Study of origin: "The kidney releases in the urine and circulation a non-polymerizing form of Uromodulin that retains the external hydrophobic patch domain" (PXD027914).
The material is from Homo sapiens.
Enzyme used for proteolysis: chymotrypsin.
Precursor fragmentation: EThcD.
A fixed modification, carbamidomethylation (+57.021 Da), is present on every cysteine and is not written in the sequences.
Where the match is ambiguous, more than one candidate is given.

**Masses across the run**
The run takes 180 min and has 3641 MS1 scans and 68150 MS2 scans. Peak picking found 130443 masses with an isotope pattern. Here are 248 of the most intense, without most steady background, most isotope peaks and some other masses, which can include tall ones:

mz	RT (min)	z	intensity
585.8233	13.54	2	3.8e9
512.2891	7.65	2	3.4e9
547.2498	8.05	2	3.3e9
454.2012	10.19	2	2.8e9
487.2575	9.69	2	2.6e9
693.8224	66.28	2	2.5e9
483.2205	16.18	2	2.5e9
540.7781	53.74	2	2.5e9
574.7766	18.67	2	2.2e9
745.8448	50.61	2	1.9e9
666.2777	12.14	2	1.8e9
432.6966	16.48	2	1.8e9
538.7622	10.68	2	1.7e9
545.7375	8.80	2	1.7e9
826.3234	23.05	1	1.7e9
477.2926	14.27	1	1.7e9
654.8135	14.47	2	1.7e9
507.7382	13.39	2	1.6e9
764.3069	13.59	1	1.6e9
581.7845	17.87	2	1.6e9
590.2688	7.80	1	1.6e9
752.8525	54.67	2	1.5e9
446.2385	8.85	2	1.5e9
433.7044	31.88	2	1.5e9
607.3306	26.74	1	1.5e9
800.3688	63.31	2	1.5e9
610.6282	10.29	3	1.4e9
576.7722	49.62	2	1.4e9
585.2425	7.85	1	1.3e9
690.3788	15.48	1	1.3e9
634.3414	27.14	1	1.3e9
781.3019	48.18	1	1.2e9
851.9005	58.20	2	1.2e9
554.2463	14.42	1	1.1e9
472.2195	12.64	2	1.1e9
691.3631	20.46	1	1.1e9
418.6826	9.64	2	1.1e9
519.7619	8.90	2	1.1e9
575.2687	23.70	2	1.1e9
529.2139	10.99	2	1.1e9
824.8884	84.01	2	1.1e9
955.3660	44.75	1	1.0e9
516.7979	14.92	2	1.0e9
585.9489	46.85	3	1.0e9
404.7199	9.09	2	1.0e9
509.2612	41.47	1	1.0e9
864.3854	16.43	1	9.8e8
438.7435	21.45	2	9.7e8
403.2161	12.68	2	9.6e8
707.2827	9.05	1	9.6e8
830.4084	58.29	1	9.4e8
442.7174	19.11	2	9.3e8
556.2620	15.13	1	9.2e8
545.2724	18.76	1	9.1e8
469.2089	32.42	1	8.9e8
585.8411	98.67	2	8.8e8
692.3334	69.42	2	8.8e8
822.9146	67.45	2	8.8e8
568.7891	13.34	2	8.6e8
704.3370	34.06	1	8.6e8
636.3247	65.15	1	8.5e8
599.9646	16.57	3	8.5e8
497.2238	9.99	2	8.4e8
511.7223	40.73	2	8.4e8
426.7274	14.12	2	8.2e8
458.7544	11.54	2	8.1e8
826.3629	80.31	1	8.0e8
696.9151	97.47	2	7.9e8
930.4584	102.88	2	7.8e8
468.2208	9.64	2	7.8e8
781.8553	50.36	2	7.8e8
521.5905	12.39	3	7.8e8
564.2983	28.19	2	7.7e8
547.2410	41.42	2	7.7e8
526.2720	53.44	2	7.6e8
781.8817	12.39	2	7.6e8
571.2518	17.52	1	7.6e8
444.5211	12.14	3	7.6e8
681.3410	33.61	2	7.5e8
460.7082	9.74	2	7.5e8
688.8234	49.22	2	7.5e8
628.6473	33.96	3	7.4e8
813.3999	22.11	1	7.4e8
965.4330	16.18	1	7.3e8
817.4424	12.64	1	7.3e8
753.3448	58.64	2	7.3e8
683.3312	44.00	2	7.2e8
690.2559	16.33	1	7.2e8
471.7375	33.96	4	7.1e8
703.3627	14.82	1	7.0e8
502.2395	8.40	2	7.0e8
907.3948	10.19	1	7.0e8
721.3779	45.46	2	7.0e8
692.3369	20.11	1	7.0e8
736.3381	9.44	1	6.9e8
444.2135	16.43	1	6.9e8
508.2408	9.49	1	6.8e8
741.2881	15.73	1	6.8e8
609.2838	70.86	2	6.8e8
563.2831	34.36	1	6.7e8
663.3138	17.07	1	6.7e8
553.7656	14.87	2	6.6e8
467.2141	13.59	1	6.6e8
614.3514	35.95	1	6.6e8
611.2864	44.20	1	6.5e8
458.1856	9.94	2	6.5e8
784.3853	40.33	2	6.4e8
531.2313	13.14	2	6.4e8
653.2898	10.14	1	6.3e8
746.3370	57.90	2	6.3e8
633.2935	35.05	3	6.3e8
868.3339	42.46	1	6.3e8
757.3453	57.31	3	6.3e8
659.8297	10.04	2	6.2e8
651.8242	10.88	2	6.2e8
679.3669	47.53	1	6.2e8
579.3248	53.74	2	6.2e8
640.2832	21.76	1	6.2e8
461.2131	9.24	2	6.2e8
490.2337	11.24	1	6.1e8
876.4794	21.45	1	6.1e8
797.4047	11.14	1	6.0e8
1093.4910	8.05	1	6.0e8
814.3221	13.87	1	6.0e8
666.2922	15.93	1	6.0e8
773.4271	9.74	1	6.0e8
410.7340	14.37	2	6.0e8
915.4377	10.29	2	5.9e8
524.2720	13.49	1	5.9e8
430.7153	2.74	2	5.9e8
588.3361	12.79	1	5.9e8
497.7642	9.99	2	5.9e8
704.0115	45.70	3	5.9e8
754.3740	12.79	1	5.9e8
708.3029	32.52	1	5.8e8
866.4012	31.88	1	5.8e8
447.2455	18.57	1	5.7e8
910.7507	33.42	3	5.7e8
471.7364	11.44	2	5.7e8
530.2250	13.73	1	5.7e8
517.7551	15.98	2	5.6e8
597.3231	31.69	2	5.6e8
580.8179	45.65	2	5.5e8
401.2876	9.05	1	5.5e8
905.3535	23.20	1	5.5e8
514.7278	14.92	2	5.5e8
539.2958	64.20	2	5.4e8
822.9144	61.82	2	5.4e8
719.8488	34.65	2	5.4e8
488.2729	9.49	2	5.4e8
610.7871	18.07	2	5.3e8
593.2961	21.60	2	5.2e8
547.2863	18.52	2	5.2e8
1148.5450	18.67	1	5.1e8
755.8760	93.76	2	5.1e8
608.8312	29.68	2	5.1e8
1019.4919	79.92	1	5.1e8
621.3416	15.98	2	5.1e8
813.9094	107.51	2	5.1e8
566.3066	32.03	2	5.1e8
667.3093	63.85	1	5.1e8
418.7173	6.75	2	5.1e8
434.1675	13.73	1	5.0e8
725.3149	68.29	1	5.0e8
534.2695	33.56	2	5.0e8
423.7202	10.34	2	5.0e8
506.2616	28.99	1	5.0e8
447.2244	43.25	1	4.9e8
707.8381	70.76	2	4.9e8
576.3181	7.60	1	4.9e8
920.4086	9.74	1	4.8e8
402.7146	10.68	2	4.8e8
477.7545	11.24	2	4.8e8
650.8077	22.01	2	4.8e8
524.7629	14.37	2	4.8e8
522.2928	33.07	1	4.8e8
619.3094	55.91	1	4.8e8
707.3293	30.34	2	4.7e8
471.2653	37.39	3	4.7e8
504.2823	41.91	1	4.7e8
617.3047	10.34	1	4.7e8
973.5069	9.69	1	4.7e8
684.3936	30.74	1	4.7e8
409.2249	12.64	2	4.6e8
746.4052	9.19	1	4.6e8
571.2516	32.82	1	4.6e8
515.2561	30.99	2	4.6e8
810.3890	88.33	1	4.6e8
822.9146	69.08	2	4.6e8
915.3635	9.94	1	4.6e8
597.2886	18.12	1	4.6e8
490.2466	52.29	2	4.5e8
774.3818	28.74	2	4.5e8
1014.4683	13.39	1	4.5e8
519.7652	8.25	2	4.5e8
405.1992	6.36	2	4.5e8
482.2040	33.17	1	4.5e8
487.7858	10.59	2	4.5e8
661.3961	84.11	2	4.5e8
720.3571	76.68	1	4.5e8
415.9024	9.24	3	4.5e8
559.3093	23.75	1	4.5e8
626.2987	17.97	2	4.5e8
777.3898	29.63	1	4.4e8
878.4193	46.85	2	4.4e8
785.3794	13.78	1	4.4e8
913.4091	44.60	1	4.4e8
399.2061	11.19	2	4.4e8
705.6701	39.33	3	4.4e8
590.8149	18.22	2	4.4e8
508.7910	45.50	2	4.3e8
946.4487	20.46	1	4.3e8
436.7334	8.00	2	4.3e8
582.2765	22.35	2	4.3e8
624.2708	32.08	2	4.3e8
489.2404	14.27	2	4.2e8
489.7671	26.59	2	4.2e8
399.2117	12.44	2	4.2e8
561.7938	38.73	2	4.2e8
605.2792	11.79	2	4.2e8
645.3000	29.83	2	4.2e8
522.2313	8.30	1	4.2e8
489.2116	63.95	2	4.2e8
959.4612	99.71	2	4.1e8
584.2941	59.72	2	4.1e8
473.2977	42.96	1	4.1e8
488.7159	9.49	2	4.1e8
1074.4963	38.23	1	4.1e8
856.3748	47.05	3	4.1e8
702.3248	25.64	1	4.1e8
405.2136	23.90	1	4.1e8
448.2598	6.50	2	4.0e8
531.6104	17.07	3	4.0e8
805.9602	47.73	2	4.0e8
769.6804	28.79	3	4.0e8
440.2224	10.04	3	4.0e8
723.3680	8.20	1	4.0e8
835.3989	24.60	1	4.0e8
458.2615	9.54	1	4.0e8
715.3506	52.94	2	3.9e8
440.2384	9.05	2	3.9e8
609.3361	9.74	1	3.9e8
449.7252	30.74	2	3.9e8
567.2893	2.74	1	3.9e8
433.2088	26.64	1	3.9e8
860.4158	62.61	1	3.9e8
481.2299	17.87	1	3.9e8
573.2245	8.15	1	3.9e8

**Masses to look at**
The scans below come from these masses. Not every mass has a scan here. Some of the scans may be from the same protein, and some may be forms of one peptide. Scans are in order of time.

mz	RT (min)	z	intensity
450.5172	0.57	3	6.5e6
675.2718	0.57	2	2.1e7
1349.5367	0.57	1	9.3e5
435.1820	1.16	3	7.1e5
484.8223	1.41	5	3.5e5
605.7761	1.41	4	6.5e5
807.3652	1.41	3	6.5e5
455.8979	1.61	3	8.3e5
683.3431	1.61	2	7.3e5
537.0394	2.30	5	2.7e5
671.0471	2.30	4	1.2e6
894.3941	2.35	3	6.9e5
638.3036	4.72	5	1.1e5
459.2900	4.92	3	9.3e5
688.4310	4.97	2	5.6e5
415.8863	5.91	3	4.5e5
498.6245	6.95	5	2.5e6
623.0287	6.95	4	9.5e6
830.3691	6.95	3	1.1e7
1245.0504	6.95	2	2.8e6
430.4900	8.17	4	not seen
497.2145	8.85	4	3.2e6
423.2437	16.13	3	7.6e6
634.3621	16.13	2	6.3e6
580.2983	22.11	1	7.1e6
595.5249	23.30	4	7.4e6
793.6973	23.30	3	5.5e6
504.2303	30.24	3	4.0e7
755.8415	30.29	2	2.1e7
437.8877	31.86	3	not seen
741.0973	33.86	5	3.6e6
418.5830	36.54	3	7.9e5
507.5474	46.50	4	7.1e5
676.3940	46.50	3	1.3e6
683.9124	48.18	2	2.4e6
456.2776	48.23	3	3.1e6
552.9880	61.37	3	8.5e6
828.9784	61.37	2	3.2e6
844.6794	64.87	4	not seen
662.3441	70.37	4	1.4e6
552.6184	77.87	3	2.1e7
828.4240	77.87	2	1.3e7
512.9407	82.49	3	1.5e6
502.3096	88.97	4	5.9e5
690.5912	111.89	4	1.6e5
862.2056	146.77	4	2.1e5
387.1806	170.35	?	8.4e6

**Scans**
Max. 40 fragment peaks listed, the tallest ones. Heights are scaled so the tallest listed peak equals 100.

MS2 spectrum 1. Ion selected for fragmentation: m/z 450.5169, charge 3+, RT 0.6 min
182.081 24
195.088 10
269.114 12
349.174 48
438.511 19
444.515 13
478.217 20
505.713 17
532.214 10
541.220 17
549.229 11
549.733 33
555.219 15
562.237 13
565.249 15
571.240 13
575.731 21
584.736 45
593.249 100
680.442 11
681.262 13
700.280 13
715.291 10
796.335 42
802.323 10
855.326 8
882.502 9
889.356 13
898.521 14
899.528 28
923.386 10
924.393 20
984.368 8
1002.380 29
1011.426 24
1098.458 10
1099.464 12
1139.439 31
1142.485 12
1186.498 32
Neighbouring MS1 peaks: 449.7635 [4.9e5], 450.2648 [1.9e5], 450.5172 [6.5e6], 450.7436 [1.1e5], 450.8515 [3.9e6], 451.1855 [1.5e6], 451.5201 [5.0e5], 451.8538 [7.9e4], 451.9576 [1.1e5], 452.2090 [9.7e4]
Peptide: GHHESSSGQSSSY - firm, 99%
Protein: Hornerin (HRNR, Q86YZ3), a common contaminant
Explained peaks: 182.081: y1 | 195.088: b2 | 269.114: y2 | 349.174: c3 | 444.515: precursor-H2O^3 | 478.217: c4 | 532.214: b11-H2O^2 | 541.220: b11^2 | 549.733: c11^2 | 555.219: z5 | 565.249: c5 | 571.240: y5 | 575.731: b12-H2O^2 | 584.736: b12^2 | 593.249: c12^2 | 700.280: z7+H | 715.291: y7 | 796.335: c8 | 802.323: y8 | 889.356: y9 | 923.386: c9-H | 924.393: c9 | 1002.380: z10 | 1011.426: c10 | 1098.458: c11 | 1099.464: c11 13C | 1139.439: z11

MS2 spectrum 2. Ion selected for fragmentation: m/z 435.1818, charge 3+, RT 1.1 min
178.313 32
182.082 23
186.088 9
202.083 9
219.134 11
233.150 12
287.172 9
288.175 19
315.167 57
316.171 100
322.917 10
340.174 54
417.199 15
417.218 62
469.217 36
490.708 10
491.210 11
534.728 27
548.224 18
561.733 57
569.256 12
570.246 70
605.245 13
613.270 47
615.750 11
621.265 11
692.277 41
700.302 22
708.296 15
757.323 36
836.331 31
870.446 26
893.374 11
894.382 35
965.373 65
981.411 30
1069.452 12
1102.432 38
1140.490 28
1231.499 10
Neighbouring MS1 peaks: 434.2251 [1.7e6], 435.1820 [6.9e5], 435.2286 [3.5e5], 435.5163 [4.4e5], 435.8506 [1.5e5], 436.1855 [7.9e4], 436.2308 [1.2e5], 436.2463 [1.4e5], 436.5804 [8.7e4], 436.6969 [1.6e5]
Peptide: GQHESGSGHSSAY - firm, 99%
Protein: Hornerin (HRNR, Q86YZ3), a common contaminant
Explained peaks: 182.082: y1 | 186.088: b2 | 202.083: int GSG | 340.174: c3 | 469.217: c4 | 491.210: c10^2 | 534.728: c11^2 | 548.224: z5 | 561.733: b12^2 | 570.246: c12^2 | 605.245: z6 | 613.270: c6 | 615.750: z12^2 | 621.265: y6 | 692.277: z7 | 700.302: c7 | 708.296: y7 | 757.323: c8 | 836.331: z9 | 893.374: c9-H | 894.382: c9 | 965.373: z10 | 981.411: c10 | 1102.432: z11 | 1231.499: z12+H

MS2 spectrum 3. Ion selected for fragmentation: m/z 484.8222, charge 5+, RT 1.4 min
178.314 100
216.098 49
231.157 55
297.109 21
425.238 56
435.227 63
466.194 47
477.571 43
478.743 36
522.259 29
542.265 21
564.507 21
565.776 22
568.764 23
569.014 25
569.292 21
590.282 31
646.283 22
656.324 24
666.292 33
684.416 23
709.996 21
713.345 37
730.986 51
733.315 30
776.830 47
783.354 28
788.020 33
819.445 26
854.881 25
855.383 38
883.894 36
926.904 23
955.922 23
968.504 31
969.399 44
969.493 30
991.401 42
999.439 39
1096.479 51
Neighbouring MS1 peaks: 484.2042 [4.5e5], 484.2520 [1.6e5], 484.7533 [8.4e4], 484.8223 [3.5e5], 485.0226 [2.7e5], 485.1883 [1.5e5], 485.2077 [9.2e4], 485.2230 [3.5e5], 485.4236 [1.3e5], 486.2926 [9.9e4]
Peptide: GRHGSGSGRSSSSGRHGSGSGQSSGF - firm, 99%
Protein: Hornerin (HRNR, Q86YZ3), a common contaminant
Explained peaks: 216.098: int QS | 231.157: c2 | 425.238: c4 | 435.227: c9^2 | 477.571: c15^3 | 478.743: c10^2 | 522.259: c11^2 | 542.265: c17^3 | 565.776: c12^2 | 569.292: c6 | 590.282: c19^3 | 646.283: z14^2 | 656.324: c7 | 666.292: z22^3 | 709.996: c23^3 | 713.345: c8 | 730.986: z24^3 | 733.315: z16^2 | 776.830: z17^2 | 854.881: z18^2 | 855.383: z18^2 13C | 926.904: z20^2 | 991.401: z11

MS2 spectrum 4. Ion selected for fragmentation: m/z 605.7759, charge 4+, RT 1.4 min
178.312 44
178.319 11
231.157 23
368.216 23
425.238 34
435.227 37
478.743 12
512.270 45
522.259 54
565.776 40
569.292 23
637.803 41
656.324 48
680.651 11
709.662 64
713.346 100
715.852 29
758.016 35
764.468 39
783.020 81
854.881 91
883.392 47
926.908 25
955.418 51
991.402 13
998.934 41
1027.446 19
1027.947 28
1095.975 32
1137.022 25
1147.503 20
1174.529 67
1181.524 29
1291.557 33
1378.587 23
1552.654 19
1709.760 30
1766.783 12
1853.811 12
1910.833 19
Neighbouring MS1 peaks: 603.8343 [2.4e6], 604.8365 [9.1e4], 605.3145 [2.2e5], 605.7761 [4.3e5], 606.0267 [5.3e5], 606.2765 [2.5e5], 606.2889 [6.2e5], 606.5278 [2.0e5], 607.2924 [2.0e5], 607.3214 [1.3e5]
The same neutral mass as scan 3, in a different charge state and at about the same time. The peaks in common include scan 3's c8, c9^2, c10^2, c11^2, c12^2, z11, z18^2 and z20^2.
Peptide: GRHGSGSGRSSSSGRHGSGSGQSSGF - firm, 99%
Protein: Hornerin (HRNR, Q86YZ3), a common contaminant
Explained peaks: 231.157: c2 | 368.216: c3 | 425.238: c4 | 435.227: c9^2 | 478.743: c10^2 | 512.270: c5 | 522.259: c11^2 | 565.776: c12^2 | 569.292: c6 | 637.803: c14^2 | 656.324: c7 | 713.346: c8 | 715.852: c15^2 | 758.016: c25^3 | 783.020: z25^3 | 854.881: z18^2 | 883.392: z19^2 | 926.908: z20^2 | 955.418: z21^2 | 991.402: z11 | 998.934: z22^2 | 1027.446: z23^2 | 1027.947: z23^2 13C | 1095.975: z24^2 | 1147.503: z12 | 1291.557: z14 | 1378.587: z15 | 1552.654: z17 | 1709.760: z18+H | 1766.783: z19+H | 1853.811: z20+H | 1910.833: z21+H

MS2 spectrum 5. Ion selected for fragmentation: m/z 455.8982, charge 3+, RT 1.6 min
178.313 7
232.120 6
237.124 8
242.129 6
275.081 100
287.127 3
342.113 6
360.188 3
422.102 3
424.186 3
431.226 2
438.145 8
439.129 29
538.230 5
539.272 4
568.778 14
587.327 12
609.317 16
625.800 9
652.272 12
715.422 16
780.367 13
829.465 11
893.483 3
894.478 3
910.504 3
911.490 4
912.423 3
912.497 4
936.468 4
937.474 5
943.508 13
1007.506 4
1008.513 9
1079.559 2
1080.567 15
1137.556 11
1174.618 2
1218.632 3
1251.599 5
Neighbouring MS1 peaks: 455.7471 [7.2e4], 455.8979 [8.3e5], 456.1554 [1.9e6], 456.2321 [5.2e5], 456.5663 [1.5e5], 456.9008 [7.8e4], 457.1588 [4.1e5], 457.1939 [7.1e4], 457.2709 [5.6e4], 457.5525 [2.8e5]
Peptide: VNEARKNNHHF - firm, 99%
Protein: Gamma-glutamyl hydrolase (GGH, Q92820)
Explained peaks: 287.127: z2 | 360.188: c3 | 424.186: z3 | 431.226: c4 | 538.230: z4 | 568.778: z9^2 | 587.327: c5 | 609.317: c10^2 | 625.800: z10^2 | 652.272: z5 | 715.422: c6 | 780.367: z6 | 829.465: c7 | 936.468: z7 | 937.474: z7+H | 943.508: c8 | 1007.506: z8 | 1008.513: z8+H | 1079.559: c9-H | 1080.567: c9 | 1137.556: z9+H | 1251.599: z10+H

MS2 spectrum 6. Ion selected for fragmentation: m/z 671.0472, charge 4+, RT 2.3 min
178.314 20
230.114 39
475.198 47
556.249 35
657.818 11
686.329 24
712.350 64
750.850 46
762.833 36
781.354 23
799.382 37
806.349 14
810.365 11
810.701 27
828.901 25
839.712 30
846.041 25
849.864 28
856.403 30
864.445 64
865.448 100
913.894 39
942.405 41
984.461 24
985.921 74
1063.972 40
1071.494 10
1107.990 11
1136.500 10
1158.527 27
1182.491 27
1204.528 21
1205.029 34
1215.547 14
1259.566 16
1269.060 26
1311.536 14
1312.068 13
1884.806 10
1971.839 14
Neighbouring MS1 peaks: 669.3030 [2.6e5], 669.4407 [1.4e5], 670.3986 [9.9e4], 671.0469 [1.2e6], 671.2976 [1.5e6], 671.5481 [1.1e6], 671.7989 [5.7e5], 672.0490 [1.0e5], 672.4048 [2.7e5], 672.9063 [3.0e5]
Peptide: EQHGSRSGQSSRGERHGSSSGSSSSY - firm, 99%
Protein: Hornerin (HRNR, Q86YZ3), a common contaminant
Explained peaks: 230.114: a2 | 556.249: c5 | 657.818: c12^2 | 686.329: c13^2 | 712.350: c6 | 750.850: c14^2 | 762.833: z15^2 | 799.382: c7 | 806.349: z16^2 | 810.701: c24^3 | 828.901: c15^2 | 839.712: c25^3 | 846.041: z25^3 | 849.864: z17^2 | 856.403: c8 | 913.894: z18^2 | 942.405: z19^2 | 984.461: c9 | 985.921: z20^2 | 1063.972: z21^2 | 1071.494: c10 | 1158.527: c11 | 1182.491: z12 | 1204.528: z24^2 | 1205.029: z24^2 13C | 1215.547: c24^2 | 1311.536: z13 | 1884.806: z19+H | 1971.839: z20+H

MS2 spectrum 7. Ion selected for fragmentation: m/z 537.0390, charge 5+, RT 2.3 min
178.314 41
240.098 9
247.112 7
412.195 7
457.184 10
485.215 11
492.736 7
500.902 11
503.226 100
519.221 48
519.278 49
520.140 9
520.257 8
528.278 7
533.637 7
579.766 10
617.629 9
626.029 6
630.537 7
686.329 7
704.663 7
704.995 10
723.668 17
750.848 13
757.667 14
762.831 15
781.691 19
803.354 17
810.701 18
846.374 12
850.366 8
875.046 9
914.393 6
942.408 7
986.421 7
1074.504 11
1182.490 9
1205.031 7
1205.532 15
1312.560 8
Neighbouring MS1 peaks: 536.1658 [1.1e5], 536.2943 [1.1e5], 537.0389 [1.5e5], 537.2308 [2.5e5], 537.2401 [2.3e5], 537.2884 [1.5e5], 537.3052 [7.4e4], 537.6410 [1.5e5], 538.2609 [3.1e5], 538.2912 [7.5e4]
Same neutral mass as scan 6, at another charge and at about the same time. Shared peaks include scan 6's c13^2, c14^2, c24^3, z12, z15^2 and z19^2.
Peptide: EQHGSRSGQSSRGERHGSSSGSSSSY - good, 90%
Protein: Hornerin (HRNR, Q86YZ3), a common contaminant
Explained peaks: 240.098: b2-H2O | 412.195: c3 | 492.736: c9^2 | 500.902: c14^3 | 519.221: b10-NH3^2 | 533.637: precursor-NH3^5 | 579.766: c11^2 | 617.629: c17^3 | 686.329: c13^2 | 704.663: c20^3 | 704.995: c20^3 13C | 723.668: c21^3 | 750.848: c14^2 | 757.667: z23^3 | 762.831: z15^2 | 781.691: c23^3 | 803.354: z24^3 | 810.701: c24^3 | 942.408: z19^2 | 1182.490: z12

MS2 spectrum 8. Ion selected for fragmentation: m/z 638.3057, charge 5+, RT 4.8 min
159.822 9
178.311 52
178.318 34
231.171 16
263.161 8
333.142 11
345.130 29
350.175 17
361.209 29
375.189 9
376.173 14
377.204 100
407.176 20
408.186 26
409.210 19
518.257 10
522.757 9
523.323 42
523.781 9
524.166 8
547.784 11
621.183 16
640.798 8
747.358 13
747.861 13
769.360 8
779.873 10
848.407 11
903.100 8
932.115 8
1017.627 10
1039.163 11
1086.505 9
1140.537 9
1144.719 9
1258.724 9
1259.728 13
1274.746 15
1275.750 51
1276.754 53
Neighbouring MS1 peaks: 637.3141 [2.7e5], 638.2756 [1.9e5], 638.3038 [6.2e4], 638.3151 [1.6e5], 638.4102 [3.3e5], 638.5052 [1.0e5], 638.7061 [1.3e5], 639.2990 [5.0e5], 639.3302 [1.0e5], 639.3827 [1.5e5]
Peptide: GQHGSGSRQSSGHGRQGSGSGQSPSRGRHGSGL - tentative, 60%
Protein: Hornerin (HRNR, Q86YZ3), a common contaminant, if the peptide is right
Explained peaks: 376.173: b12^3 | 547.784: z11^2 | 640.798: c13^2 | 747.358: c15^2 | 747.861: c15^2 13C | 848.407: z18^2 | 1086.505: c11

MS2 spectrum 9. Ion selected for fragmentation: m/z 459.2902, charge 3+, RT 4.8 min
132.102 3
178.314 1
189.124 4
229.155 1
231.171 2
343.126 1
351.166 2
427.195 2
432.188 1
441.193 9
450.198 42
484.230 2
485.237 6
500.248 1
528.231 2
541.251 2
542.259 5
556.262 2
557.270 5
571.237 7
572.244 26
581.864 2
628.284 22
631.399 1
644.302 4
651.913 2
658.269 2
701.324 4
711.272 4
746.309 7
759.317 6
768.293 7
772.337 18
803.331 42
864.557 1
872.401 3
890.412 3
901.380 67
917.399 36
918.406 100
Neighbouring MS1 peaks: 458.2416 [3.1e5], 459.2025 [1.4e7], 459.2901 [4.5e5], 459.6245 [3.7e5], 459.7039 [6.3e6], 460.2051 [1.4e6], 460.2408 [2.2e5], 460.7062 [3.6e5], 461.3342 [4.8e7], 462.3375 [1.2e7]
Peptide: GNPKVKAHGKKVL - good, 90%
Protein: Hemoglobin subunit beta (HBB, P68871) (or a close relative)
Explained peaks: 132.102: y1 | 231.171: y2 | 581.864: c11^2 | 631.399: c12^2 | 651.913: z12^2 | 864.557: z8

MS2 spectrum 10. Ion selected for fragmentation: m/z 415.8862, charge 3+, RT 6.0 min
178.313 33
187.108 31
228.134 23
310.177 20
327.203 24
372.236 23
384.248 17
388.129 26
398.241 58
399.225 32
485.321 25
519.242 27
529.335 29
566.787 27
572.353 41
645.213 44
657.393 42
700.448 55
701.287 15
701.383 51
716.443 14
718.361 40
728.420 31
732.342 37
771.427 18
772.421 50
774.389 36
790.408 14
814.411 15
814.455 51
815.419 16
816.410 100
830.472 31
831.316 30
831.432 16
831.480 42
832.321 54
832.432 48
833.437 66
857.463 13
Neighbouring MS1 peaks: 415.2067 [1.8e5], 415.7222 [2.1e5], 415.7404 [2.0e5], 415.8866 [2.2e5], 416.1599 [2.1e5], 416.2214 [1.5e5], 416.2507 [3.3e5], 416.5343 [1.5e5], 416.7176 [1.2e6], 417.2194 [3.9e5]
Peptide: EKDEEKQRAL - tentative, 60%
Protein: Glyoxalase domain-containing protein 4 (GLOD4, Q9HC38), if the peptide is right
Explained peaks: 519.242: c4 | 728.420: z6 | 857.463: z7

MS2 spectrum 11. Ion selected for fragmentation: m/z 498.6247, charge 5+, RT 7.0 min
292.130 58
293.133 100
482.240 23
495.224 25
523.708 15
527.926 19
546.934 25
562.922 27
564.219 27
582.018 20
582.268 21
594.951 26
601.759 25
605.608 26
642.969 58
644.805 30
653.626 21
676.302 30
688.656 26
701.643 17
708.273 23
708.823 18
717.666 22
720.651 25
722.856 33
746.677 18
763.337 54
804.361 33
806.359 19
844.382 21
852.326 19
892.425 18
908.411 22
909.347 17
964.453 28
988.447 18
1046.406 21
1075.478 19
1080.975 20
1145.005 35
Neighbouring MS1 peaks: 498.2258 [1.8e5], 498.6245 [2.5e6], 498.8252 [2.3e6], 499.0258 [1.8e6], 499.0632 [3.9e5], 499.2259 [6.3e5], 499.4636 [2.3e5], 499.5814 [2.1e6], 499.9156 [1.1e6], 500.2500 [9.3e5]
Peptide: GQQGSGSGQSPSRGRHGSGSGHSSSY - firm, 99%
Protein: Hornerin (HRNR, Q86YZ3), a common contaminant
Explained peaks: 482.240: c15^3 | 495.224: precursor-NH3^5 | 523.708: z11^2 | 527.926: c16^3 | 546.934: c17^3 | 562.922: z17^3 | 564.219: z5 | 594.951: c19^3 | 601.759: z12^2 | 605.608: z18^3 | 642.969: c21^3 | 644.805: c14^2 | 653.626: z20^3 | 676.302: c8 | 688.656: c22^3 | 701.643: z22^3 | 708.273: z7 | 717.666: c23^3 | 720.651: z23^3 | 722.856: c15^2 | 746.677: c24^3 | 763.337: z24^3 | 804.361: c9 | 852.326: z9 | 909.347: z10 | 988.447: c11 | 1046.406: z11 | 1075.478: c12

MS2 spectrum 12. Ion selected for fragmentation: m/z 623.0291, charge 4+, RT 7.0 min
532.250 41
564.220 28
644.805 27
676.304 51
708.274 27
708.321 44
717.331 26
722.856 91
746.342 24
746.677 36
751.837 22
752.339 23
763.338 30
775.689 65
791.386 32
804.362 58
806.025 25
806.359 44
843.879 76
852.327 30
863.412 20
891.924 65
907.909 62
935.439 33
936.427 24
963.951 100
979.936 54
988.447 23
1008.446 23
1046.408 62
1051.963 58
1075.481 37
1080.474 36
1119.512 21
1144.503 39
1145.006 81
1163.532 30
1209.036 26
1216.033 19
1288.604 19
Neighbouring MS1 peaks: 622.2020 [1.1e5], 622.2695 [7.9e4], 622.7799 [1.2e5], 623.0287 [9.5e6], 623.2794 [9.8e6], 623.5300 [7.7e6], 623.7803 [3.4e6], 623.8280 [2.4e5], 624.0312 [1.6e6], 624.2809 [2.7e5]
Same neutral mass as scan 11, at another charge and at about the same time. Shared peaks include scan 11's c14^2, c15^2, c24^3, z5, z7, z9, z11 and z24^3.
Peptide: GQQGSGSGQSPSRGRHGSGSGHSSSY - firm, 99%
Protein: Hornerin (HRNR, Q86YZ3), a common contaminant
Explained peaks: 532.250: c6 | 564.220: z5 | 644.805: c14^2 | 676.304: c8 | 708.274: z7 | 708.321: z14^2 | 722.856: c15^2 | 746.677: c24^3 | 751.837: z15^2 | 752.339: z15^2 13C | 763.338: z24^3 | 775.689: c25^3 | 791.386: c16^2 | 804.362: c9 | 806.025: z25^3 | 806.359: z25^3 13C | 843.879: z17^2 | 852.327: z9 | 863.412: c18^2 | 891.924: c19^2 | 907.909: z18^2 | 935.439: c20^2 | 936.427: z19^2 | 963.951: c21^2 | 979.936: z20^2 | 988.447: c11 | 1008.446: z21^2 | 1046.408: z11 | 1051.963: z22^2 | 1075.481: c12 | 1080.474: z23^2 | 1119.512: c24^2 | 1144.503: z24^2 | 1145.006: z24^2 13C | 1288.604: c14

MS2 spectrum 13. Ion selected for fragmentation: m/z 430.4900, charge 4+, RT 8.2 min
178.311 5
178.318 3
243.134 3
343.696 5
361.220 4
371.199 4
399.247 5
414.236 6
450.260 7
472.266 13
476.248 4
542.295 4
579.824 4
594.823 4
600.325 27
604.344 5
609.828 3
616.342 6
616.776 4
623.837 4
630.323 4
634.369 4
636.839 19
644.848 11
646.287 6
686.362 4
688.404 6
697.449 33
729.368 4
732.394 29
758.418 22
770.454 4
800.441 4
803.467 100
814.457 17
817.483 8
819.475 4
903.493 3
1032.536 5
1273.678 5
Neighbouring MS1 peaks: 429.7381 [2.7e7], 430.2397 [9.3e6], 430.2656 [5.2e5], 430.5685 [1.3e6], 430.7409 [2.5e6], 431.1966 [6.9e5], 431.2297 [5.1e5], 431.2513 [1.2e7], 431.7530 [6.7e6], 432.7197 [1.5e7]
Peptide: not identified

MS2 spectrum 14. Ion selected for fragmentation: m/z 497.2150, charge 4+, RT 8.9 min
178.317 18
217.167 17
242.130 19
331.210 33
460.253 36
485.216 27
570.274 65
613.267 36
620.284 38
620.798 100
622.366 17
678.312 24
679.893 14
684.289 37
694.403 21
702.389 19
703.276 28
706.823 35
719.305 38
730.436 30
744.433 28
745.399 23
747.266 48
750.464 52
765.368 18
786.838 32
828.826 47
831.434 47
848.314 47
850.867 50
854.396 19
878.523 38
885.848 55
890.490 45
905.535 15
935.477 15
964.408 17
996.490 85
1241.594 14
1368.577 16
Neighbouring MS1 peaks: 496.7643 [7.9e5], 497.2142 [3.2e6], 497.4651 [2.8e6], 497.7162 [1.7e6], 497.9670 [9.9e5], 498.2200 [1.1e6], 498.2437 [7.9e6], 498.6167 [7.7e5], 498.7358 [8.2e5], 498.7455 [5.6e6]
Peptide: AKNECHPERTDGCQHF - firm, 99%
Protein: Vitamin K-dependent protein Z (PROZ, P22891)
Explained peaks: 217.167: c2 | 331.210: c3 | 460.253: c4 | 570.274: c9^2 | 613.267: c15^3 | 620.284: c5 | 620.798: c10^2 | 678.312: c11^2 | 684.289: z11^2 | 706.823: c12^2 | 747.266: z6 | 786.838: c13^2 | 828.826: z13^2 | 848.314: z7 | 850.867: c14^2 | 854.396: c7 | 885.848: z14^2 | 1368.577: z11+H

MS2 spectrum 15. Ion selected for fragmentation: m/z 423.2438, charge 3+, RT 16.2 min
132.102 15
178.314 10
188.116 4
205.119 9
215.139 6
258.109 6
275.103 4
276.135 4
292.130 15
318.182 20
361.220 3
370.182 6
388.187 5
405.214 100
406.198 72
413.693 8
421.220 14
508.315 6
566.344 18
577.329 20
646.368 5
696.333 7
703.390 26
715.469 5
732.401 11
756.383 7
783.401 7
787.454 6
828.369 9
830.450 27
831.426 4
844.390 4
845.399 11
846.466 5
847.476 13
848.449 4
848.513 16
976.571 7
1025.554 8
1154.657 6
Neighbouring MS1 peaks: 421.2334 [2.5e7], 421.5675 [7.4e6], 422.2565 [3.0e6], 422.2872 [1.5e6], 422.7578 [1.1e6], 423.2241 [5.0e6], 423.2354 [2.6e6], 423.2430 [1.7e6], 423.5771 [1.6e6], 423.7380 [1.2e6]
Peptide: FQQKPGQPPKL - firm, 99%
Explained peaks: 132.102: y1 | 276.135: b2 | 421.220: c3 | 566.344: z5 | 577.329: c10^2 | 646.368: c5 | 703.390: c6 | 848.513: z8 | 976.571: z9 | 1025.554: c9

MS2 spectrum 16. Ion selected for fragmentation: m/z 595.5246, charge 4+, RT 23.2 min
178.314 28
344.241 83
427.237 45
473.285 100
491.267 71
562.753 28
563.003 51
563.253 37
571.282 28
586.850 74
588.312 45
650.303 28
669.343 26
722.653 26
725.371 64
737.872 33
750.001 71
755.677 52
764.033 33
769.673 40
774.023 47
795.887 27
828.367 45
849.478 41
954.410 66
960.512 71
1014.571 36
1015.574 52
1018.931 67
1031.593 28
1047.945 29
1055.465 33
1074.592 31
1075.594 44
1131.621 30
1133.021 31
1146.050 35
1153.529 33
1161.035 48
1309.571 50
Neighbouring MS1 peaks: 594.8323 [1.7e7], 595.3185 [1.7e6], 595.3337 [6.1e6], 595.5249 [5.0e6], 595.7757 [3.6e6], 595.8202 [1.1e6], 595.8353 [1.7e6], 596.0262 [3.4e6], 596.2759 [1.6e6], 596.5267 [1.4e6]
Peptide: RLGEDHKQCVPHDQCACGVL - firm, 99%
Protein: Vitamin K-dependent protein Z (PROZ, P22891)
Explained peaks: 344.241: c3 | 427.237: c7^2 | 473.285: c4 | 491.267: c8^2 | 571.282: b5 | 588.312: c5 | 650.303: c16^3 | 669.343: c11^2 | 722.653: c18^3 | 725.371: c6 | 737.872: c12^2 | 750.001: b19^3 | 755.677: c19^3 | 828.367: z14^2 | 954.410: z16^2 | 1018.931: z17^2 | 1133.021: c19^2

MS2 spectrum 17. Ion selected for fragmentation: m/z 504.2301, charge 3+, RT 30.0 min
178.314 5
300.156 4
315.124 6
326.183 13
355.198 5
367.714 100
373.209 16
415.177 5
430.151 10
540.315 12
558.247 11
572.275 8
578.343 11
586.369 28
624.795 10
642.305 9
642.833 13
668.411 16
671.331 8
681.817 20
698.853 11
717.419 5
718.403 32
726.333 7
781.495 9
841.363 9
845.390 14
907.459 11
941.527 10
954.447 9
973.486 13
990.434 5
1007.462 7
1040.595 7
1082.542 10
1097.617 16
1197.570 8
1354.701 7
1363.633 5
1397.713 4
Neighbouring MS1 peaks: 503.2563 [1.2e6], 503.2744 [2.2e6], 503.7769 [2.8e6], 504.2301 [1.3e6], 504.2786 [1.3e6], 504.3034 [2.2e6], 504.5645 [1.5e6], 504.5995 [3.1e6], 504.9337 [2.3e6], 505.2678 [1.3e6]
Peptide: HCDKLHVDPENF - firm, 99%
Protein: Hemoglobin subunit beta (HBB, P68871) (or a close relative)
Explained peaks: 315.124: c2 | 430.151: c3 | 558.247: c4 | 624.795: c10^2 | 671.331: c5 | 681.817: c11^2 | 841.363: z7 | 907.459: c7 | 954.447: z8 | 1082.542: z9 | 1197.570: z10

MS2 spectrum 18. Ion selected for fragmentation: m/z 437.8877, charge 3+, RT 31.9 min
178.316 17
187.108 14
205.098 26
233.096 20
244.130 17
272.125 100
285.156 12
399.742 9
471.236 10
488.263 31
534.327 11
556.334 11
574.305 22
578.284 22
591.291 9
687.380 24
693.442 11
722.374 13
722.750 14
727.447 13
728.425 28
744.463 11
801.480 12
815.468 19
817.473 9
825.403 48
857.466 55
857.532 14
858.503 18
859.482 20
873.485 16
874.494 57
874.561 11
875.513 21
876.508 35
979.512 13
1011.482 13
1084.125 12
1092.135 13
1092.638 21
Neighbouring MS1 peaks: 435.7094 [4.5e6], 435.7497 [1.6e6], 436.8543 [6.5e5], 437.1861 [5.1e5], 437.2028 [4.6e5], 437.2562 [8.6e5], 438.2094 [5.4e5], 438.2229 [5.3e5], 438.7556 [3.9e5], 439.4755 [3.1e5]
Peptide: GVQWHPEKAPY - firm, 99%
Protein: Gamma-glutamyl hydrolase (GGH, Q92820)
Explained peaks: 285.156: b3 | 471.236: b4 | 488.263: c4 | 574.305: c10^2 | 578.284: y9^2 | 591.291: z5 | 722.374: c6 | 825.403: z7 | 979.512: c8 | 1011.482: z8

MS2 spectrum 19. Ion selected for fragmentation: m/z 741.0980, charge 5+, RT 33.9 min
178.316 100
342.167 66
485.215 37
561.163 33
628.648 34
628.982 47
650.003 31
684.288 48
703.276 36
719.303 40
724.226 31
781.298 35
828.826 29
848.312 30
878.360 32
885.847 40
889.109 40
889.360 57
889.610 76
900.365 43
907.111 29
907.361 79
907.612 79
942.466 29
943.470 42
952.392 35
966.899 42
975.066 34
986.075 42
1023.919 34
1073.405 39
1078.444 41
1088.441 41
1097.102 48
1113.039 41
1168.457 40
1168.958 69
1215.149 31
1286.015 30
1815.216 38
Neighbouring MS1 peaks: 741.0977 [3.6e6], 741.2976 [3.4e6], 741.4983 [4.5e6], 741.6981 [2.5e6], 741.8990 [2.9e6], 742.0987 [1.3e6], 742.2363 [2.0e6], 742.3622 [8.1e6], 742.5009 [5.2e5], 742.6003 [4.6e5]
Relative to scan 14, this peptide measures about 1715.62 Da heavier. The peaks in common include scan 14's z7, z11^2, z13^2 and z14^2.
Peptide: TCTCSPGYEGSNCELAKNECHPERTDGCQHF - good, 90%
Protein: Vitamin K-dependent protein Z (PROZ, P22891)
Explained peaks: 684.288: z11^2 | 781.298: c7 | 828.826: z13^2 | 848.312: z7 | 885.847: z14^2 | 900.365: c23^3 | 952.392: c24^3 | 966.899: c17^2 | 986.075: c25^3 | 1023.919: c18^2 | 1073.405: c9 | 1088.441: c19^2 | 1168.457: c20^2 | 1168.958: c20^2 13C

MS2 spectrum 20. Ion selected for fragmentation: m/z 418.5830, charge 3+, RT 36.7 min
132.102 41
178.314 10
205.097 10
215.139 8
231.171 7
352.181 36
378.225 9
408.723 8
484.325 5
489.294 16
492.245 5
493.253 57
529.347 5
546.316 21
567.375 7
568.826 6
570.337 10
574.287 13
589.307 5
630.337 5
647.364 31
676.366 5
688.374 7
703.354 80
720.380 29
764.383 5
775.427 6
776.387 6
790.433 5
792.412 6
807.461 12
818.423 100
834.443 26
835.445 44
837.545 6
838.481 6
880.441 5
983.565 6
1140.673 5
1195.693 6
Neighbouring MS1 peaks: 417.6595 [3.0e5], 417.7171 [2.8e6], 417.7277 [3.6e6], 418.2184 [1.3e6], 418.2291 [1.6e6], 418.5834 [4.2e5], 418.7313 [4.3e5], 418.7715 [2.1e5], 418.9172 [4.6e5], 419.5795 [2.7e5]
Peptide: ESAGARVVPVRL - good, 90%
Protein: Gamma-glutamyl hydrolase (GGH, Q92820)
Explained peaks: 132.102: y1 | 484.325: y4 | 567.375: z5 | 570.337: c11^2 | 589.307: c6 | 688.374: c7 | 983.565: c10

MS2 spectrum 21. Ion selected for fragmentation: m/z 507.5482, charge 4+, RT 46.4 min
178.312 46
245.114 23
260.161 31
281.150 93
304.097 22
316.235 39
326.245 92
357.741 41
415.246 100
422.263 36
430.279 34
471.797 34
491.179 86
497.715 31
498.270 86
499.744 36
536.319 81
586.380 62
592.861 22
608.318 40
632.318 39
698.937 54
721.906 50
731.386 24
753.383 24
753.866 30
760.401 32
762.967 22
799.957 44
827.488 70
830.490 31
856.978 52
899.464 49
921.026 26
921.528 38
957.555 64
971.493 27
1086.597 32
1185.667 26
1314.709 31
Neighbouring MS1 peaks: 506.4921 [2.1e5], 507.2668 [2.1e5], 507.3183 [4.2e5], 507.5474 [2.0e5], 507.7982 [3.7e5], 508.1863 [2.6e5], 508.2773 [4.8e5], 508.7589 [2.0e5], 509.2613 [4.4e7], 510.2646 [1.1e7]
Peptide: IGKNRKEVELIVQEKPF - firm, 99%
Protein: Vascular cell adhesion protein 1 (VCAM1, P19320)
Explained peaks: 316.235: c3 | 326.245: int LIV | 357.741: c6^2 | 422.263: c7^2 | 430.279: c4 | 471.797: c8^2 | 536.319: c9^2 | 586.380: c5 | 592.861: c10^2 | 632.318: z5 | 698.937: c12^2 | 721.906: z12^2 | 731.386: z6 | 762.967: c13^2 | 799.957: z13^2 | 827.488: c14^2 | 856.978: z14^2 | 921.026: z15^2 | 921.528: z15^2 13C | 957.555: z8 | 1086.597: z9 | 1185.667: z10 | 1314.709: z11

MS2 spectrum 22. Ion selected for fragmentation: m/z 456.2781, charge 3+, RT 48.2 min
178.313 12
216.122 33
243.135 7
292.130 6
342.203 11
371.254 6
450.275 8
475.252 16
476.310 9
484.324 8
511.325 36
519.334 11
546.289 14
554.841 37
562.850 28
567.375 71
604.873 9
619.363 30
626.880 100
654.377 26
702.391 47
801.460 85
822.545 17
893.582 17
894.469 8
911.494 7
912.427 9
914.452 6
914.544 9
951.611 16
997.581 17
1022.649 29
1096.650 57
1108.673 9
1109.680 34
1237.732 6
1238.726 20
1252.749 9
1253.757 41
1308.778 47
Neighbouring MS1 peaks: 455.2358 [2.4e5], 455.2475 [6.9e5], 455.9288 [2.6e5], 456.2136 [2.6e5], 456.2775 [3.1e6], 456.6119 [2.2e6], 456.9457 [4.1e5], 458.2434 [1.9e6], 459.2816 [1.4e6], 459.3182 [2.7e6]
Compared with scan 20, this peptide measures about 113.09 Da heavier. Recurring here: scan 20's y4 and z5. Moved by the same mass, divided by the ion's charge: scan 20's c6 to 702.391 (c7 here), c7 to 801.460 (c8 here), c10 to 1096.650 (c11 here), c11^2 to 626.880 (c12^2 here).
Peptide: LESAGARVVPVRL - firm, 99%
Protein: Gamma-glutamyl hydrolase (GGH, Q92820)
Explained peaks: 243.135: b2 | 371.254: z3 | 450.275: precursor-H2O^3 | 475.252: c5 | 484.324: y4 | 511.325: z10^2 | 519.334: y10^2 | 546.289: c6 | 554.841: z11^2 | 562.850: y11^2 | 567.375: z5 | 619.363: z12^2 | 626.880: c12^2 | 702.391: c7 | 801.460: c8 | 822.545: z7 | 893.582: z8 | 951.611: z9+H | 997.581: c10 | 1022.649: z10+H | 1096.650: c11 | 1108.673: z11 | 1109.680: z11+H | 1238.726: z12+H | 1252.749: c12

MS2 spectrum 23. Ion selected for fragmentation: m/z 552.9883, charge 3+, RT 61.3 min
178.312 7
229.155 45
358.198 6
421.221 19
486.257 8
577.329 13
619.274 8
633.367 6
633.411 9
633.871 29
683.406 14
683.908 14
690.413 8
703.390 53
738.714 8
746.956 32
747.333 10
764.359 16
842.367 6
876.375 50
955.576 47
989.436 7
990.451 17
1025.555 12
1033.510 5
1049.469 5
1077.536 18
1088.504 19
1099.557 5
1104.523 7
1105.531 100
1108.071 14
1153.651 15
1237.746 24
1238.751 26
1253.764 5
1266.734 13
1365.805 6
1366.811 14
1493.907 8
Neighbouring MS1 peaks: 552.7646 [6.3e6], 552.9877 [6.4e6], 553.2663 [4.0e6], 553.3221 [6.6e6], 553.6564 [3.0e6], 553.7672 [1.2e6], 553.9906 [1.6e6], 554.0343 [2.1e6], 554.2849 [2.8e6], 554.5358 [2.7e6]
Relative to scan 15, the neutral mass is about 389.23 Da heavier. The peaks in common include that scan's c3, c6, c9 and c10^2. Shifted by that mass: scan 15's z5 to 955.576 (z8 here), z8 to 1237.746 (z11 here), z9 to 1365.805 (z12 here).
Peptide: FQQKPGQPPKLLIY - firm, 99%
Explained peaks: 421.221: c3 | 577.329: c10^2 | 633.411: z5 | 633.871: c11^2 | 683.406: z12^2 | 683.908: z12^2 13C | 690.413: c12^2 | 703.390: c6 | 746.956: c13^2 | 955.576: z8 | 1025.555: c9 | 1153.651: c10 | 1237.746: z11 | 1238.751: z11+H | 1253.764: y11 | 1266.734: c11 | 1365.805: z12 | 1366.811: z12+H

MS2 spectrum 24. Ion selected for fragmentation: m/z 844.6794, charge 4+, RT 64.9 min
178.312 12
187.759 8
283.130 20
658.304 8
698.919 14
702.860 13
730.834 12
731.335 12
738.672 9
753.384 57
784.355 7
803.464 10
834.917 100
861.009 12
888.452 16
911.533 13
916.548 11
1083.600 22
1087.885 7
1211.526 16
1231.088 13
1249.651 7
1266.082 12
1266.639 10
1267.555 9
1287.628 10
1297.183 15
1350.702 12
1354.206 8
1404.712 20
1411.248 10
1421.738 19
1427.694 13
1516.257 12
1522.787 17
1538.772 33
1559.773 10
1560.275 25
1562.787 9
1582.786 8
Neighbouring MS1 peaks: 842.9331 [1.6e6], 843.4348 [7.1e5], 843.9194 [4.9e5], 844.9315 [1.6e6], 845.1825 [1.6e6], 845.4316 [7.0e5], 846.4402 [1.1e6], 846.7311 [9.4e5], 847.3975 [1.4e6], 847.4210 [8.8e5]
Peptide: IQSKVTELQPRVVPQTQESQPDSNLCGSHL - good, 90%
Protein: Prostasin (PRSS8, Q16651)
Explained peaks: 698.919: c12^2 | 784.355: z7 | 803.464: c7 | 861.009: c15^2 | 911.533: c16^2 | 916.548: c8 | 1083.600: c19^2 | 1087.885: c29^3 | 1211.526: z11 | 1231.088: z22^2 | 1287.628: z23^2 | 1297.183: c23^2 | 1354.206: c24^2 | 1516.257: z27^2 | 1559.773: z28^2 | 1560.275: z28^2 13C | 1562.787: c28^2

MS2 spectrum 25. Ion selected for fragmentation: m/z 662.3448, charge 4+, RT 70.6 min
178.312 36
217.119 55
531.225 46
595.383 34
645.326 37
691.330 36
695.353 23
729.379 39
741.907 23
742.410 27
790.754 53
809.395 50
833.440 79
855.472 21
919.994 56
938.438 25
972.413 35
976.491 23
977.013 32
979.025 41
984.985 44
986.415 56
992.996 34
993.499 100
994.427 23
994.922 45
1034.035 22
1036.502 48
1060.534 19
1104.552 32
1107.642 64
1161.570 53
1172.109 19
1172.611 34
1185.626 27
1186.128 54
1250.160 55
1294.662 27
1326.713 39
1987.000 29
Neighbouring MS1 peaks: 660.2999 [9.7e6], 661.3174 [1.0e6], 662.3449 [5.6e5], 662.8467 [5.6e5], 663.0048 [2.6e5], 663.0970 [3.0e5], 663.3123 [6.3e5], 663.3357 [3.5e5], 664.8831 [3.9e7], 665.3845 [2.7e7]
Peptide: TWYINNEQVRTARPPLREQQF - firm, 99%
Explained peaks: 691.330: z5 | 695.353: c5 | 741.907: z12^2 | 742.410: z12^2 13C | 790.754: c19^3 | 809.395: c6 | 833.440: c20^3 | 855.472: z14^2 | 919.994: z15^2 | 938.438: c7 | 977.013: z16^2 | 979.025: c16^2 | 1034.035: z17^2 | 1172.109: z19^2 | 1172.611: z19^2 13C | 1185.626: c19^2 | 1186.128: c19^2 13C | 1326.713: z11

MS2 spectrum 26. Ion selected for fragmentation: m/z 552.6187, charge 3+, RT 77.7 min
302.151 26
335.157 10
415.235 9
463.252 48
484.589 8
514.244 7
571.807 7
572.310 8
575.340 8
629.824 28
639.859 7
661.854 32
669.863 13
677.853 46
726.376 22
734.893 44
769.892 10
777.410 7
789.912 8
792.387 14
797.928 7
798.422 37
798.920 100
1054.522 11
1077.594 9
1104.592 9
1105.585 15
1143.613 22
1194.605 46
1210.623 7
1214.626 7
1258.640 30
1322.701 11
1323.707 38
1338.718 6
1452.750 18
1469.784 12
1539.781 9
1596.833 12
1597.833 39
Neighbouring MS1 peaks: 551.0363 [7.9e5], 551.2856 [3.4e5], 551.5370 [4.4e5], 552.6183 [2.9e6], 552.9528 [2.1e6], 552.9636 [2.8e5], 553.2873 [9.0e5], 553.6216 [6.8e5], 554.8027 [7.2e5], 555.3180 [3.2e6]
Peptide: TSEKRAPDLQDLPW - firm, 99%
Protein: Vitamin K-dependent protein Z (PROZ, P22891)
Explained peaks: 302.151: y2 | 335.157: c3 | 415.235: y3 | 463.252: c4 | 514.244: z4 | 572.310: c10^2 | 629.824: c11^2 | 661.854: z11^2 | 669.863: y11^2 | 677.853: b12^2 | 726.376: b13^2 | 734.893: c13^2 | 769.892: z13^2 | 1054.522: y9 | 1143.613: c10 | 1194.605: z10 | 1210.623: y10 | 1258.640: c11 | 1322.701: z11 | 1323.707: z11+H | 1338.718: y11 | 1452.750: z12+H | 1539.781: z13+H

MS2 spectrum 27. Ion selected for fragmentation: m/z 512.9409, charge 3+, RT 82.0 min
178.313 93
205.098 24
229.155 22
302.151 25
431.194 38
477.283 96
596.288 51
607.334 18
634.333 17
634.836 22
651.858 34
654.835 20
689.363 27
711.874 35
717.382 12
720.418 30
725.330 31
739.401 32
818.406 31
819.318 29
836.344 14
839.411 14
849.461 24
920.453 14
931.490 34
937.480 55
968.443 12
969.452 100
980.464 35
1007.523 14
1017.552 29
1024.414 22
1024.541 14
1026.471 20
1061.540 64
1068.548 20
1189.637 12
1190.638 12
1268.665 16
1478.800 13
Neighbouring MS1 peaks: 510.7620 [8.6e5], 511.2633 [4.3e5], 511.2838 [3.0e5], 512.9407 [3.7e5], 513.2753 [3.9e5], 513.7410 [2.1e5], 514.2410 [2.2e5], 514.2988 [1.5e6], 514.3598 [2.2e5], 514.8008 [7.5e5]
Peptide: SFPKDPEIHLSGPL - firm, 99%
Protein: Vascular cell adhesion protein 1 (VCAM1, P19320)
Explained peaks: 229.155: y2 | 477.283: c4 | 607.334: z6 | 634.836: c11^2 | 651.858: y12^2 | 654.835: b12^2 | 689.363: c6 | 711.874: c13^2 | 717.382: z13^2 | 720.418: z7 | 818.406: c7 | 849.461: z8 | 931.490: c8 | 1061.540: z10 | 1068.548: c9 | 1189.637: z11 | 1190.638: z11+H | 1268.665: c11

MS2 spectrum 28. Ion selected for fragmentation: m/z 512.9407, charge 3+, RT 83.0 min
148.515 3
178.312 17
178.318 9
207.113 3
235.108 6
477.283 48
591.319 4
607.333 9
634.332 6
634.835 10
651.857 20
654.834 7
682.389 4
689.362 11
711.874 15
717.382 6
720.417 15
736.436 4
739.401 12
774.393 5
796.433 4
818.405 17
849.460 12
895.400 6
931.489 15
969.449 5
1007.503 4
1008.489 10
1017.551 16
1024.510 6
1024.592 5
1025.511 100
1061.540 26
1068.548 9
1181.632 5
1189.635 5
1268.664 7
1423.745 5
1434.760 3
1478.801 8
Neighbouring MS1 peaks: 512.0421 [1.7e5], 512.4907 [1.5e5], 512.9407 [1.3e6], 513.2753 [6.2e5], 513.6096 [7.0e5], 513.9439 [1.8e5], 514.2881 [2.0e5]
Same precursor as scan 27. Recurring here: scan 27's c13^2, y12^2, z6, z7, z8, z10, z11 and z13^2.
Peptide: SFPKDPEIHLSGPL - firm, 99%
Protein: Vascular cell adhesion protein 1 (VCAM1, P19320)
Explained peaks: 207.113: a2 | 235.108: b2 | 477.283: c4 | 591.319: c10^2 | 607.333: z6 | 634.835: c11^2 | 651.857: y12^2 | 654.834: b12^2 | 689.362: c6 | 711.874: c13^2 | 717.382: z13^2 | 720.417: z7 | 736.436: y7 | 818.405: c7 | 849.460: z8 | 931.489: c8 | 1061.540: z10 | 1068.548: c9 | 1181.632: c10 | 1189.635: z11 | 1268.664: c11 | 1434.760: z13+H

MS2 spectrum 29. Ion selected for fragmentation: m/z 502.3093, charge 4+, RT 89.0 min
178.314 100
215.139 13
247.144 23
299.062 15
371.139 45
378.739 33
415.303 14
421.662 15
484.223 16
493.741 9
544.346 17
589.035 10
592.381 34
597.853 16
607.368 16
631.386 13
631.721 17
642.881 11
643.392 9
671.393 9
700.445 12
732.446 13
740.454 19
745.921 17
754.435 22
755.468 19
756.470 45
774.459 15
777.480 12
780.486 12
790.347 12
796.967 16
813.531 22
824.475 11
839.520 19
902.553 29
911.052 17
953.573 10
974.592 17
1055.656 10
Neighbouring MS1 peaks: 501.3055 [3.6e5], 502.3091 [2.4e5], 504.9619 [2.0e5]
Peptide: GIKVERIEIKDVRLPAGL - firm, 99%
Protein: Podocin (NPHS2, Q9NP85)
Explained peaks: 415.303: c4 | 544.346: c5 | 592.381: c10^2 | 597.853: z11^2 | 607.368: z16^3 | 631.386: c17^3 | 631.721: c17^3 13C | 700.445: c6 | 732.446: z13^2 | 740.454: y13^2 | 777.480: c13^2 | 796.967: z14^2 | 813.531: c7 | 824.475: z8 | 953.573: z9+H | 1055.656: c9

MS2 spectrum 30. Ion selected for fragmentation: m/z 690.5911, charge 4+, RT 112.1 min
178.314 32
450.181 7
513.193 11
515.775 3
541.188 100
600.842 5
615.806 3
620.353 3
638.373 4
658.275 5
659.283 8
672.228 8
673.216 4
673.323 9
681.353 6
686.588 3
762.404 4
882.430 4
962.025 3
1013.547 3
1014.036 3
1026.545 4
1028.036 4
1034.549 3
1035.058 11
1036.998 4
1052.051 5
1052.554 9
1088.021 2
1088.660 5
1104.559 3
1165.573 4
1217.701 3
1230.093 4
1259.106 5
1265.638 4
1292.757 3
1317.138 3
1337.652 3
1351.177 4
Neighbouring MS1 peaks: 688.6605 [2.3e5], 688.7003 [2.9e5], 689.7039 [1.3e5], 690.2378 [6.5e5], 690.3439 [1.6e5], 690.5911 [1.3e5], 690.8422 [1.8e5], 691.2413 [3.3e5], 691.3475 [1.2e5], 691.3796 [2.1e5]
Peptide: AGVGERTREGNDLYHEMIESGVINL - good, 90%
Protein: ATP synthase F(1) complex subunit beta, mitochondrial (ATP5F1B, P06576)
Explained peaks: 515.775: c10^2 | 882.430: c24^3 | 1036.998: z18^2 | 1088.021: c19^2 | 1104.559: y10 | 1165.573: z20^2 | 1230.093: z21^2 | 1337.652: b13-H2O

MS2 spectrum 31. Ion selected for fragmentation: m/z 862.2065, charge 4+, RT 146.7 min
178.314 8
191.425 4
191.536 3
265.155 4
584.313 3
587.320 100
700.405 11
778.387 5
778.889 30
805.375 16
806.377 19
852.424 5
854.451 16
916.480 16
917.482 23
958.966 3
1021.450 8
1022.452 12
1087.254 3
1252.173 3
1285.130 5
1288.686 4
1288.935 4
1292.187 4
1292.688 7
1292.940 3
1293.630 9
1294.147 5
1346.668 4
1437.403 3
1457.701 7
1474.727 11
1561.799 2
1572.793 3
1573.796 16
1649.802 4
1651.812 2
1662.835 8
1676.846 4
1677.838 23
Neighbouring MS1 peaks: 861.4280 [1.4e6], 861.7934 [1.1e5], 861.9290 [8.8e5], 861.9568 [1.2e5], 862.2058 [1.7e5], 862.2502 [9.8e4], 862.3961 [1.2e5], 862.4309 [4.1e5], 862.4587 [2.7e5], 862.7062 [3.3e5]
Peptide: unknown

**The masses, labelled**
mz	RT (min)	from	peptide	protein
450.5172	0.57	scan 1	GHHESSSGQSSSY	HRNR, a contaminant
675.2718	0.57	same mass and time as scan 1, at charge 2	GHHESSSGQSSSY	HRNR, a contaminant
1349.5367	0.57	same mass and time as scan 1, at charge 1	GHHESSSGQSSSY	HRNR, a contaminant
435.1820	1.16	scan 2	GQHESGSGHSSAY	HRNR, a contaminant
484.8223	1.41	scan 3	GRHGSGSGRSSSSGRHGSGSGQSSGF	HRNR, a contaminant
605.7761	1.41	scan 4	GRHGSGSGRSSSSGRHGSGSGQSSGF	HRNR, a contaminant
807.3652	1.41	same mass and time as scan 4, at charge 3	GRHGSGSGRSSSSGRHGSGSGQSSGF	HRNR, a contaminant
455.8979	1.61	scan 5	VNEARKNNHHF	GGH
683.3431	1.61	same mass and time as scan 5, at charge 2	VNEARKNNHHF	GGH
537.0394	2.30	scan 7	EQHGSRSGQSSRGERHGSSSGSSSSY	HRNR, a contaminant
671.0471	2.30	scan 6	EQHGSRSGQSSRGERHGSSSGSSSSY	HRNR, a contaminant
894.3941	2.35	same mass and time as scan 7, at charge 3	EQHGSRSGQSSRGERHGSSSGSSSSY	HRNR, a contaminant
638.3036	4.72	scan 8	GQHGSGSRQSSGHGRQGSGSGQSPSRGRHGSGL (uncertain)	HRNR, a contaminant, if the peptide is right
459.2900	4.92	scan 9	GNPKVKAHGKKVL	HBB (or a close relative)
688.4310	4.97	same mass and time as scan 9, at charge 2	GNPKVKAHGKKVL	HBB (or a close relative)
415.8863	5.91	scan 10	EKDEEKQRAL (uncertain)	GLOD4, if the peptide is right
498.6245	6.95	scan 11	GQQGSGSGQSPSRGRHGSGSGHSSSY	HRNR, a contaminant
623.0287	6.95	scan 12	GQQGSGSGQSPSRGRHGSGSGHSSSY	HRNR, a contaminant
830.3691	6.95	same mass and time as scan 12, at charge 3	GQQGSGSGQSPSRGRHGSGSGHSSSY	HRNR, a contaminant
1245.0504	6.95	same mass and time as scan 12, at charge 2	GQQGSGSGQSPSRGRHGSGSGHSSSY	HRNR, a contaminant
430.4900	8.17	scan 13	unknown	-
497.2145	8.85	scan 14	AKNECHPERTDGCQHF	PROZ
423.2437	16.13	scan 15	FQQKPGQPPKL	-
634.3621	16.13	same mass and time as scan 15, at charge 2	FQQKPGQPPKL	-
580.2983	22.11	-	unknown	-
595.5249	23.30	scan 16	RLGEDHKQCVPHDQCACGVL	PROZ
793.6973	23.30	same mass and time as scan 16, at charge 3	RLGEDHKQCVPHDQCACGVL	PROZ
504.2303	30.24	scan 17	HCDKLHVDPENF	HBB (or a close relative)
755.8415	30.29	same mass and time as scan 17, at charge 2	HCDKLHVDPENF	HBB (or a close relative)
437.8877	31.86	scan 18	GVQWHPEKAPY	GGH
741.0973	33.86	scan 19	TCTCSPGYEGSNCELAKNECHPERTDGCQHF	PROZ
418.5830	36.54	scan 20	ESAGARVVPVRL	GGH
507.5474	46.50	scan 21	IGKNRKEVELIVQEKPF	VCAM1
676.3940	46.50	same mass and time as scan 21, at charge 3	IGKNRKEVELIVQEKPF	VCAM1
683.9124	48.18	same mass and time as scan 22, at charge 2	LESAGARVVPVRL	GGH
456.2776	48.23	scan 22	LESAGARVVPVRL	GGH
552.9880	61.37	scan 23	FQQKPGQPPKLLIY	-
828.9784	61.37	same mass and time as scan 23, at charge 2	FQQKPGQPPKLLIY	-
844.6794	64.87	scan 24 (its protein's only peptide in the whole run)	IQSKVTELQPRVVPQTQESQPDSNLCGSHL	PRSS8 (rests on one peptide)
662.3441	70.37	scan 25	TWYINNEQVRTARPPLREQQF	-
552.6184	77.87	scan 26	TSEKRAPDLQDLPW	PROZ
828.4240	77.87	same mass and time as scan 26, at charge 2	TSEKRAPDLQDLPW	PROZ
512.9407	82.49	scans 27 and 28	SFPKDPEIHLSGPL	VCAM1
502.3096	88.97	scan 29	GIKVERIEIKDVRLPAGL	NPHS2
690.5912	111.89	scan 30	AGVGERTREGNDLYHEMIESGVINL	ATP5F1B
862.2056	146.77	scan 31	unknown	-
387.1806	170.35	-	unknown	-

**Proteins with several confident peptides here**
- Scans 1, 2, 3, 4, 6, 7, 11 and 12: 5 peptides of Hornerin (HRNR, Q86YZ3), a common contaminant. These scans cover residues 907-932, 1168-1180, 1285-1297, 1428-1453 and 1820-1845 of its 2850 residues. Scan 8 may belong here too.
- Scans 5, 18, 20 and 22: 4 peptides of Gamma-glutamyl hydrolase (GGH, Q92820). These scans cover residues 64-76, 240-250 and 276-286 of its 318 residues.
- Scans 9 and 17: 2 peptides of Hemoglobin subunit beta (HBB, P68871). These scans cover residues 57-69 and 93-104 of its 147 residues. Each could also come from a close relative.
- Scans 14, 16, 19 and 26: 4 peptides of Vitamin K-dependent protein Z (PROZ, P22891). These scans cover residues 110-140 and 157-190 of its 400 residues.
- Scans 21, 27 and 28: 2 peptides of Vascular cell adhesion protein 1 (VCAM1, P19320). These scans cover residues 114-127 and 297-313 of its 739 residues.